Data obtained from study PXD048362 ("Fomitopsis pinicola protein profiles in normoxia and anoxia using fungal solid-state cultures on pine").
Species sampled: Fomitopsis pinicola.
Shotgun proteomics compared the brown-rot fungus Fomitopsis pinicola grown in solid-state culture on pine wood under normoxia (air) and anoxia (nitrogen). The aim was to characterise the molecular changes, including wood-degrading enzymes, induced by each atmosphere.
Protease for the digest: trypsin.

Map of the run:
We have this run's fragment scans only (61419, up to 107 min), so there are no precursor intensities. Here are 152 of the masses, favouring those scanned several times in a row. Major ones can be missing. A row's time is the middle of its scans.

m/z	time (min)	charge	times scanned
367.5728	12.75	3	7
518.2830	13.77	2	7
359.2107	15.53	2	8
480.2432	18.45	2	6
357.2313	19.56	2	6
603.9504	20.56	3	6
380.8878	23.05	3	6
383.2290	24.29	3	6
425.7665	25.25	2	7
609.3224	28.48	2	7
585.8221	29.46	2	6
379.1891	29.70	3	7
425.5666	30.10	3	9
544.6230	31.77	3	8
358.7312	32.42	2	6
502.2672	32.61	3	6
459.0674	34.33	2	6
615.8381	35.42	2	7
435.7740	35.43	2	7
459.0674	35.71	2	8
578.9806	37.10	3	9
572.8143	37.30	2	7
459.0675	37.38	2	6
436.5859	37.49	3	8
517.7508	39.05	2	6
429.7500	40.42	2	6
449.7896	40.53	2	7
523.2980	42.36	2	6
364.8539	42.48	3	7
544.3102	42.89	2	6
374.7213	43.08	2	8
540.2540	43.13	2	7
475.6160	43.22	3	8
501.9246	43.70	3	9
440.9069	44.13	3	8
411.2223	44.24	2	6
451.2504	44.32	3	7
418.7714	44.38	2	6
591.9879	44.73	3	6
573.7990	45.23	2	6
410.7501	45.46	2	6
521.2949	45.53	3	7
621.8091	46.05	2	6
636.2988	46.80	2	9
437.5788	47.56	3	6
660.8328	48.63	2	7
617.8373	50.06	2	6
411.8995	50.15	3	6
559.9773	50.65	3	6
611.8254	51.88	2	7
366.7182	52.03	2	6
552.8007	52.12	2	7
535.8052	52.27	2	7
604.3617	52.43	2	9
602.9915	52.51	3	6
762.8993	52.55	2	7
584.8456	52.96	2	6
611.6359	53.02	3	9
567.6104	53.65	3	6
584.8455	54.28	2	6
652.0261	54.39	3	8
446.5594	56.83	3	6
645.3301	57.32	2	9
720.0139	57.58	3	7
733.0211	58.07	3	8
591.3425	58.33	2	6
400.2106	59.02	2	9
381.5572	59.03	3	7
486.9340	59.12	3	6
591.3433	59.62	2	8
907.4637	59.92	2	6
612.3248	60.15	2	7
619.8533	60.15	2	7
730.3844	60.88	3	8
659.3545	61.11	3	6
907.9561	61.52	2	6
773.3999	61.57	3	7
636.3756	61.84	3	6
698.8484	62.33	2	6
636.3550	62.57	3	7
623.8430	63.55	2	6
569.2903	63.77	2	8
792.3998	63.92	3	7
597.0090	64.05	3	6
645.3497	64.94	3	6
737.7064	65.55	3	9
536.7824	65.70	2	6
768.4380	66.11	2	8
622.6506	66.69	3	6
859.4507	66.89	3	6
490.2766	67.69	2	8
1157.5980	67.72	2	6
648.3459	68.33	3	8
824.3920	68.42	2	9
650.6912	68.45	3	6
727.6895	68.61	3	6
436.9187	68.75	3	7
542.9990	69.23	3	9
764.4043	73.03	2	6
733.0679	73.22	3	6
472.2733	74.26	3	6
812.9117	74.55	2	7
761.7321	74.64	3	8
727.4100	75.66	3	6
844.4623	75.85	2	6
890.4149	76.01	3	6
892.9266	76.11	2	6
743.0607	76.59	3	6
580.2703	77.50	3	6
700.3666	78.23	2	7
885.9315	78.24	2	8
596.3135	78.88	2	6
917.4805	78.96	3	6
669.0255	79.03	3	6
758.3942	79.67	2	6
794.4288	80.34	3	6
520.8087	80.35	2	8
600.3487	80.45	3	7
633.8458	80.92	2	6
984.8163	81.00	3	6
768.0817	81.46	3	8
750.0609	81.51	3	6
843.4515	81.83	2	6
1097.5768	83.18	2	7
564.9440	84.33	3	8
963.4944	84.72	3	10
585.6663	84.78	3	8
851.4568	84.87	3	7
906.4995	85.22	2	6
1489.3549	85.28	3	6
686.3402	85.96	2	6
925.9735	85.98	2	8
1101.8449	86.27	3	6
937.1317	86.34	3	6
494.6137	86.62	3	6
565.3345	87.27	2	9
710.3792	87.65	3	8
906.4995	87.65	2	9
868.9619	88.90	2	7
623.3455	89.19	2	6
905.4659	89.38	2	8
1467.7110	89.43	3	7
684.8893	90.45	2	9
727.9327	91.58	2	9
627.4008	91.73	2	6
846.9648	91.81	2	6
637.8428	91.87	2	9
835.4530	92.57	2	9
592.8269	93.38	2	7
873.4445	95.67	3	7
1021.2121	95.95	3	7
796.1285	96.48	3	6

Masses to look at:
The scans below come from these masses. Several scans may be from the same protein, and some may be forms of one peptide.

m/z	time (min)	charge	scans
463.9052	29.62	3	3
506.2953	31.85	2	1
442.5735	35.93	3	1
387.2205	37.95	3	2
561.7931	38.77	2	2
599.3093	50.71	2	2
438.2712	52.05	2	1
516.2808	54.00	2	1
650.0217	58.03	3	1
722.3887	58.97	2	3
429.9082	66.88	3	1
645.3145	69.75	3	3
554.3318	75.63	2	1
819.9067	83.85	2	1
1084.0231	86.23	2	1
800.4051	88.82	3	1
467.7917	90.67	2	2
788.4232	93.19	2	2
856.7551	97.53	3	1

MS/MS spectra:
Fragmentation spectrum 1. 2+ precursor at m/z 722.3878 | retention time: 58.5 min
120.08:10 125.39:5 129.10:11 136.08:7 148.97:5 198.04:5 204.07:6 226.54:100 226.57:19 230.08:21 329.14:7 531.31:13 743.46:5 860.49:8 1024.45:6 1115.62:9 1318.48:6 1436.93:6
Peptide call: DNVTAGILEPTVSK [possible, 60%]; else another sequence or form [possible, 40%]
Peak labels: 230.08: b2+, 531.31: y5+, 129.10: y1-H2O+, 1115.62: y11+, 329.14: b3+

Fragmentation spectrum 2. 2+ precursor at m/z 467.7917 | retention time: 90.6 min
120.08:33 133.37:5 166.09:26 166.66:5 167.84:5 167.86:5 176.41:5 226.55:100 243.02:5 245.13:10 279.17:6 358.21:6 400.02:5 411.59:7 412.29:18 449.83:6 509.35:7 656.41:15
Peptide call: KAVIPFLF [confident, 99%]
Peak labels: 120.08: Imm-F, 166.09: y1+, 412.29: b4+, 656.41: b6+, 509.35: b5+, 358.21: int. IPF, 279.17: y2+

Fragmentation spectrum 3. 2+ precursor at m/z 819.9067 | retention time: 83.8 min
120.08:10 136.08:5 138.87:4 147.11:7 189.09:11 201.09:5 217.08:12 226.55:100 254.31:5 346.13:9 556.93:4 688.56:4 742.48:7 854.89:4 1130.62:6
Peptide call: SEEYDC(cam)LANLAILK [probable, 90%]
Peak labels: 217.08: b2+, 189.09: a2+, 346.13: b3+, 742.48: y7+, 147.11: y1+, 1130.62: y10+, 136.08: Imm-Y

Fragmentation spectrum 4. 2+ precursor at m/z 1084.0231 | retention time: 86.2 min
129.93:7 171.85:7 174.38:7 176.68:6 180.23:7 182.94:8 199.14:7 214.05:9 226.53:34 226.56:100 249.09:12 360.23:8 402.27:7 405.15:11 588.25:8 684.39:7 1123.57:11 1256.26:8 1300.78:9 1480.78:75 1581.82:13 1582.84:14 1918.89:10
Peptide call: TM(ox)SSYTPFLTENLYQSLR [possible, 60%]; else another sequence or form [possible, 40%]
Peak labels: 1480.78: y12+, 1581.82: y13+, 249.09: b2+, 1123.57: y9+, 405.15: b4-H2O+

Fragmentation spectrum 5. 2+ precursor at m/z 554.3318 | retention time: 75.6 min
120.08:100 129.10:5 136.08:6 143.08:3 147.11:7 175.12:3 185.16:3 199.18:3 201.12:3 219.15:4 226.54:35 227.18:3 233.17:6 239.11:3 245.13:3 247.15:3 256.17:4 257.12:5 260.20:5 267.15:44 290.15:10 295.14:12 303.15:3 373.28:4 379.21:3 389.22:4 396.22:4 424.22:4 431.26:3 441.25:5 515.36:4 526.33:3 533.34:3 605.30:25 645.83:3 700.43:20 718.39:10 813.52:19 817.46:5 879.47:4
Peptide call: FFLGQAALLK [confident, 99%]
Peak labels: 120.08: Imm-F, 267.15: a2+, 700.43: y7+, 813.52: y8+, 295.14: b2+, 147.11: y1+, 260.20: y2+, 129.10: y1-H2O+, 257.12: int. GQA, 515.36: y5+, 256.17: int. AAL, 373.28: y3+, 199.18: int. LL-CO, 227.18: int. LL
Further peaks fit a co-eluting peptide: AAFVLPEFGR (2+, m/z 553.80): 143.08: b2+, 175.12: y1+, 290.15: b3+, 379.21: y3+, 389.22: b4+, 605.30: y5+, 718.39: y6+, 817.46: y7+

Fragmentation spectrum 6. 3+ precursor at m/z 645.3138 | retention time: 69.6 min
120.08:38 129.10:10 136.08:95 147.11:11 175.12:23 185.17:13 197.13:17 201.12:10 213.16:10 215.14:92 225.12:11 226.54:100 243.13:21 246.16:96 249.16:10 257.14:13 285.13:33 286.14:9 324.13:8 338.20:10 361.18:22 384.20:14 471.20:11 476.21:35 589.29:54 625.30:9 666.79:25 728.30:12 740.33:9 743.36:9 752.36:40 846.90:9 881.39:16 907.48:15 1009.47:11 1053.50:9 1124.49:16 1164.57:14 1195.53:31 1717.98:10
Peptide call: ELLVFHADQEYLDDAR [confident, 99%]
Peak labels: 246.16: y2+, 136.08: Imm-Y, 215.14: a2+, 589.29: y5+, 752.36: y6+, 120.08: Imm-F, 476.21: y4+, 285.13: int. FH, 1195.53: y10+, 666.79: y11++, 175.12: y1+, 361.18: y3+, 243.13: b2+, 881.39: y7+, 1124.49: y9+, 907.48: b8-H2O+, 1164.57: b10-H2O+, 384.20: int. VFH, 257.14: int. FH-CO, 185.17: int. LV-CO, 1009.47: y8+, 471.20: int. FHAD, 225.12: b2-H2O+, 338.20: b3-H2O+, 213.16: int. LV, 740.33: y12++, 286.14: y5-H2O++, 324.13: int. HAD

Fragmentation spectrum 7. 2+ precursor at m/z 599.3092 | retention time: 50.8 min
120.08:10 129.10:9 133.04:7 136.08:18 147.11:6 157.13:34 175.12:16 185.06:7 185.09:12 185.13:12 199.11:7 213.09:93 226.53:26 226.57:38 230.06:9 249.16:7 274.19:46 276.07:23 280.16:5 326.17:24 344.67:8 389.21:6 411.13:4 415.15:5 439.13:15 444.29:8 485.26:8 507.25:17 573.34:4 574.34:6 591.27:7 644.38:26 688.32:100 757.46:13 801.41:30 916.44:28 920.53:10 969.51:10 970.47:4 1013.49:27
Peptide call: ALPDLPSDDVR [confident, 99%]
Peak labels: 688.32: y6+, 213.09: int. PD, 274.19: y2+, 157.13: a2+, 801.41: y7+, 916.44: y8+, 1013.49: y9+, 326.17: int. LPD, 507.25: y9++, 175.12: y1+, 185.13: b2+, 185.09: int. PS, 344.67: y6++, 591.27: y5+, 389.21: y3+, 415.15: int. PSDD
Further peaks fit a co-eluting peptide: C(cam)DYIAEGVIR (2+, m/z 598.29): 276.07: b2+, 439.13: b3+, 444.29: y4+, 573.34: y5+, 644.38: y6+, 757.46: y7+, 920.53: y8+

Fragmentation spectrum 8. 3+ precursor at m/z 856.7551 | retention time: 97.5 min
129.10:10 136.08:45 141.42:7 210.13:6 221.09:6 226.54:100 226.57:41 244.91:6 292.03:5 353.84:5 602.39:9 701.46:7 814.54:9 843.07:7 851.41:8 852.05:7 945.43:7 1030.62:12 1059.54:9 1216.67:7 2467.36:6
Peptide call: YGVNAFDTSAYYGESEIVLGTALK [probable, 90%]
Peak labels: 136.08: Imm-Y, 1030.62: y10+, 129.10: y1-H2O+, 814.54: y8+, 602.39: y6+, 701.46: y7+, 1216.67: y12+, 221.09: b2+

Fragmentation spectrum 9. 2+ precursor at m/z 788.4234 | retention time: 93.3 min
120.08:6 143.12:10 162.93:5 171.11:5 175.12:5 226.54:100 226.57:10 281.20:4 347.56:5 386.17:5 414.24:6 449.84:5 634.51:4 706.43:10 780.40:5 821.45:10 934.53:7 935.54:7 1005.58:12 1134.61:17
Peptide call: GLDGVEALDGTIFLR [confident, 99%]
Peak labels: 1134.61: y10+, 1005.58: y9+, 143.12: a2+, 821.45: y7+, 706.43: y6+, 935.54: y8+ isotope, 934.53: y8+, 120.08: Imm-F, 171.11: b2+, 175.12: y1+

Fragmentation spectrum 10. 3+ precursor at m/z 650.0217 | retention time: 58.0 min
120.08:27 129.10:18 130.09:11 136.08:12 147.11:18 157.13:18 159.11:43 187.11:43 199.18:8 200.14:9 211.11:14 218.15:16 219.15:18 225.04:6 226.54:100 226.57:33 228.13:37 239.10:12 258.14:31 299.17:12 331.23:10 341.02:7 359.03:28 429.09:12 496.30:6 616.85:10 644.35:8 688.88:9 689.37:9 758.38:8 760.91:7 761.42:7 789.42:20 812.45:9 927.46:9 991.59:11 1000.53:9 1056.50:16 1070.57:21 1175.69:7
Peptide call: SVALGGSGSGPSPHALEILAK [confident, 99%]
Peak labels: 159.11: a2+, 187.11: b2+, 228.13: int. LGG, 258.14: b3+, 789.42: y17++, 147.11: y1+, 129.10: y1-H2O+, 218.15: y2+, 299.17: int. ALGG, 130.09: y1-NH3+, 991.59: y9+, 616.85: y12++, 331.23: y3+, 200.14: y2-H2O+, 688.88: y14++, 644.35: precursor-NH3+++, 1175.69: y11+, 760.91: y16++, 496.30: y9++

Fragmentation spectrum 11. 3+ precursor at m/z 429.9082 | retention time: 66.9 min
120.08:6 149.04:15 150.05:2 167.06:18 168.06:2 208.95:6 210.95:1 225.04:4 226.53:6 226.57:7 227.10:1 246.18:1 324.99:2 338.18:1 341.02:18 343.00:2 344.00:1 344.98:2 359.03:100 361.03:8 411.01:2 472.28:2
Peptide call: SIHFLAFPEVK [probable, 90%]
Peak labels: 120.08: Imm-F, 472.28: y4+, 338.18: b3+, 246.18: y2+

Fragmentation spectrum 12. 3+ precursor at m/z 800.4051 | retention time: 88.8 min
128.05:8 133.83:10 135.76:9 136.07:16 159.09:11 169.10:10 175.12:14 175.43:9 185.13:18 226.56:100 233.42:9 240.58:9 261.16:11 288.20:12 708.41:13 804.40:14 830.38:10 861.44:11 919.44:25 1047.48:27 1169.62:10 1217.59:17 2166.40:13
Peptide call: IANDPAFTPAALGIQDC(cam)GLGELR [probable, 90%]
Peak labels: 1047.48: y9+, 919.44: y8+, 185.13: b2+, 1217.59: y11+, 175.12: y1+, 804.40: y7+, 288.20: y2+

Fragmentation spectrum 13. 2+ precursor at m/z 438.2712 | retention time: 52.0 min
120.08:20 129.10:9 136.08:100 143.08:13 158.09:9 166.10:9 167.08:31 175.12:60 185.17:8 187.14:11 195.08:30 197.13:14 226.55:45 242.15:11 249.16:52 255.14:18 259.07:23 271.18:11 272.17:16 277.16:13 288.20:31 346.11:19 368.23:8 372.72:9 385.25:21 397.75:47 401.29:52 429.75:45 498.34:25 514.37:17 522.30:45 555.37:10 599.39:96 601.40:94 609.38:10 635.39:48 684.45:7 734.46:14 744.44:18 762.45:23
Peptide call: LYTILPR [likely, 75%]; else IYTPLLR [unlikely, 20%]
The fragments do not clearly separate these candidates.
Peak labels (best match): 136.08: Imm-Y, 599.39: y5+, 175.12: y1+, 249.16: a2+, 498.34: y4+, 762.45: y6+, 385.25: y3+, 744.44: y6-H2O+, 255.14: y2-NH3+, 272.17: y2+, 277.16: b2+, 158.09: y1-NH3+, 372.72: y6-H2O++, 368.23: y3-NH3+

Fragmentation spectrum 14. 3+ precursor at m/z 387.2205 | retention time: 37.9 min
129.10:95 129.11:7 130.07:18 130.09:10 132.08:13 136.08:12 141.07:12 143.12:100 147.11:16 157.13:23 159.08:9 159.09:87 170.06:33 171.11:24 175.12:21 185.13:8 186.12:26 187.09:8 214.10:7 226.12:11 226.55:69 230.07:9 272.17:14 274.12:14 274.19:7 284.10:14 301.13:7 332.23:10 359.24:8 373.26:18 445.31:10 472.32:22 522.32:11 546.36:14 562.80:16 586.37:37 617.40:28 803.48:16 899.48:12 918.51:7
Peptide call: AVADWATLGKK [confident, 99%]
Peak labels: 143.12: a2+, 129.10: y1-H2O+, 159.09: Imm-W, 617.40: y6+, 171.11: b2+, 803.48: y7+, 147.11: y1+, 546.36: y5+, 130.09: y1-NH3+, 332.23: y3+, 445.31: y4+, 918.51: y8+

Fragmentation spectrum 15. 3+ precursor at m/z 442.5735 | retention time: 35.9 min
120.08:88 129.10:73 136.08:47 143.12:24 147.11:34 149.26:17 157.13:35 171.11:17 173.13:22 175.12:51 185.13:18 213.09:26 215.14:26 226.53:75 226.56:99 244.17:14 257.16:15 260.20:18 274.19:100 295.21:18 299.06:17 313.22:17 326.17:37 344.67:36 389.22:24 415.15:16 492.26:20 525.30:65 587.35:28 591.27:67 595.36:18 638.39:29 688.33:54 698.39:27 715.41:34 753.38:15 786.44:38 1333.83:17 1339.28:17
Relative to scan 7, this peptide measures about 128.09 Da heavier. The peaks in common include that scan's y1+, y2+, y3+, y5+, y6+ and y6++. Moved by the same mass: scan 7's b2+ to 313.22 (b3+ here).
Peptide call: KALPDLPSDDVR [confident, 99%]
Peak labels: 274.19: y2+, 591.27: y5+, 525.30: b5+, 688.33: y6+, 175.12: y1+, 326.17: int. LPD, 344.67: y6++, 638.39: b6+, 389.22: y3+, 295.21: b3-H2O+, 313.22: b3+, 415.15: int. PSDD, 257.16: y2-NH3+

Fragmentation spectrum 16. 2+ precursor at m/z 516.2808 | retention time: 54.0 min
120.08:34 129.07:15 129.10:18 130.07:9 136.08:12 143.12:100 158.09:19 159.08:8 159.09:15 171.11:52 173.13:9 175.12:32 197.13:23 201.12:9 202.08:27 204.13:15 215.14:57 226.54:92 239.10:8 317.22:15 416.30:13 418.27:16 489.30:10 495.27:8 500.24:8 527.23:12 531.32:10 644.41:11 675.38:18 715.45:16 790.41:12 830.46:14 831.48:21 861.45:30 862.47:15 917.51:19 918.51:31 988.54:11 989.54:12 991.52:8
Compared with scan 14, this peptide measures about 128.09 Da lighter. Shared peaks include that scan's b2+. Shifted by that mass: that scan's y3+ to 204.13 (y2+ here), y4+ to 317.22 (y3+ here), y5+ to 418.27 (y4+ here), y6+ to 489.30 (y5+ here), y7+ to 675.38 (y6+ here).
Peptide call: AVADWATLGK [confident, 99%]
Peak labels: 143.12: a2+, 171.11: b2+, 861.45: y8+, 129.10: y1-H2O+, 675.38: y6+, 418.27: y4+, 159.09: Imm-W, 204.13: y2+, 317.22: y3+, 790.41: y7+, 489.30: y5+

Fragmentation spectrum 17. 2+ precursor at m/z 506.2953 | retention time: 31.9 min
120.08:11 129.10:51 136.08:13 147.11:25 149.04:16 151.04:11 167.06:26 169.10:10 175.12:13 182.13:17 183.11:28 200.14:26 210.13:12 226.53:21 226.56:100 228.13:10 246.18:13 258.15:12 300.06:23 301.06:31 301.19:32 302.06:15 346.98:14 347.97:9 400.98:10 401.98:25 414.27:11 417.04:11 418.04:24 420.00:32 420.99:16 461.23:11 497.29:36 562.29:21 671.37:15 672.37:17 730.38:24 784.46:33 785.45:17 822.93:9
Peptide call: QVLEQIGPK [confident, 99%]
Peak labels: 129.10: y1-H2O+, 497.29: precursor-H2O++, 784.46: y7+, 301.19: y3+, 200.14: a2+, 147.11: y1+, 671.37: y6+, 210.13: b2-H2O+, 414.27: y4+, 228.13: b2+

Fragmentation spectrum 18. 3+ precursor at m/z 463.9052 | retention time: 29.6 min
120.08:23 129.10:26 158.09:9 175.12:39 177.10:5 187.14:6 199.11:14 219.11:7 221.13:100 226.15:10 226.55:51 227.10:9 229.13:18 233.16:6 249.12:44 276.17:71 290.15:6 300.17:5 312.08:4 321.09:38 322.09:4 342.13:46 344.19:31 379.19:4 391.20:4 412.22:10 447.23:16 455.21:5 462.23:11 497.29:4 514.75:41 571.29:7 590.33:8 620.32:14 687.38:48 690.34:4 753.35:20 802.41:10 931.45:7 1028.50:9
Peptide call: TFIPEDPKADTR [confident, 99%]
Peak labels: 221.13: a2+, 276.17: y2+, 687.38: y6+, 342.13: int. PED, 249.12: b2+, 514.75: y9++, 175.12: y1+, 344.19: y6++, 120.08: Imm-F, 199.11: int. PE-CO, 462.23: y4+, 226.15: int. PK, 802.41: y7+, 412.22: int. DPKA, 227.10: int. PE, 1028.50: y9+, 158.09: y1-NH3+, 590.33: y5+, 931.45: y8+, 571.29: y10++, 455.21: int. IPED

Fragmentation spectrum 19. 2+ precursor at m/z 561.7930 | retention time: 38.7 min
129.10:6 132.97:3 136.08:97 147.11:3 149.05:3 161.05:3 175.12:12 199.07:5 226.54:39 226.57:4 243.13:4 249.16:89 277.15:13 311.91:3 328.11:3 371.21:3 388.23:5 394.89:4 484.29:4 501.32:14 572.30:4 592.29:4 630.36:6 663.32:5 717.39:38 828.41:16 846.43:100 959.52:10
Peptide call: YIESELNVR [confident, 99%]
Peak labels: 846.43: y7+, 136.08: Imm-Y, 249.16: a2+, 717.39: y6+, 828.41: y7-H2O+, 501.32: y4+, 277.15: b2+, 175.12: y1+, 959.52: y8+, 630.36: y5+, 388.23: y3+, 243.13: int. IE, 484.29: y4-NH3+, 371.21: y3-NH3+

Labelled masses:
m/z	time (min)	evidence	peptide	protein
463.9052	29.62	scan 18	TFIPEDPKADTR	Isoleucine--tRNA ligase, cytoplasmic (S8DYD4)
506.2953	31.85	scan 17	QVLEQIGPK	Uncharacterized protein (S8DWK6)
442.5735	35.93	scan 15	KALPDLPSDDVR	Isoleucine--tRNA ligase, cytoplasmic (S8DYD4)
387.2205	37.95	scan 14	AVADWATLGKK	Isoleucine--tRNA ligase, cytoplasmic (S8DYD4)
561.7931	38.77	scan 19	YIESELNVR	Isoleucine--tRNA ligase, cytoplasmic (S8DYD4)
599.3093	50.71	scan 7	ALPDLPSDDVR	Isoleucine--tRNA ligase, cytoplasmic (S8DYD4)
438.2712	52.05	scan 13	LYTILPR (uncertain)	Isoleucine--tRNA ligase, cytoplasmic (S8DYD4), if the peptide is right
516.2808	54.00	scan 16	AVADWATLGK	Isoleucine--tRNA ligase, cytoplasmic (S8DYD4)
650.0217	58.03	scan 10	SVALGGSGSGPSPHALEILAK	Uncharacterized protein (S8DWK6)
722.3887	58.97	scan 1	DNVTAGILEPTVSK (uncertain)	T-complex protein 1 subunit alpha (A0A165Q6P1), if the peptide is right
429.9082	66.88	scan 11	SIHFLAFPEVK	Isoleucine--tRNA ligase, cytoplasmic (S8DYD4)
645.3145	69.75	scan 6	ELLVFHADQEYLDDAR	Isoleucine--tRNA ligase, cytoplasmic (S8DYD4)
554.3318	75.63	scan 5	FFLGQAALLK	Isoleucine--tRNA ligase, cytoplasmic (S8DYD4)
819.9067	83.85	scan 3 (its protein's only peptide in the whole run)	SEEYDC(cam)LANLAILK	Eukaryotic translation initiation factor 3 subunit K (A0A165UC26) (rests on one peptide)
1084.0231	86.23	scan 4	TM(ox)SSYTPFLTENLYQSLR (uncertain)	Isoleucine--tRNA ligase, cytoplasmic (S8DYD4), if the peptide is right
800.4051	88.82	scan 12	IANDPAFTPAALGIQDC(cam)GLGELR	Uncharacterized protein (S8DWK6)
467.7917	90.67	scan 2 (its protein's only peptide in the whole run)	KAVIPFLF	3-oxo-5-alpha-steroid 4-dehydrogenase C-terminal domain-containing protein (A0A165SNY1) (rests on one peptide)
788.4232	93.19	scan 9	GLDGVEALDGTIFLR	Uncharacterized protein (S8DWK6)
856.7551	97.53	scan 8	YGVNAFDTSAYYGESEIVLGTALK	NADP-dependent oxidoreductase domain-containing protein (S8EDM6)

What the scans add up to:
- Scans 5, 6, 7, 11, 14, 15, 16, 18 and 19: 9 peptides of Isoleucine--tRNA ligase, cytoplasmic (FOMPIDRAFT_38640, S8DYD4, Fomitopsis schrenkii). These scans cover residues 668-677, 791-813, 852-867, 872-880, 897-907 and 917-928 of its 1082 residues. Scans 4 and 13 may belong here too.
- Scans 9, 10, 12 and 17: 4 peptides of Uncharacterized protein (FOMPIDRAFT_1032847, S8DWK6, Fomitopsis schrenkii). These scans cover residues 203-246, 249-257 and 435-449 of its 477 residues.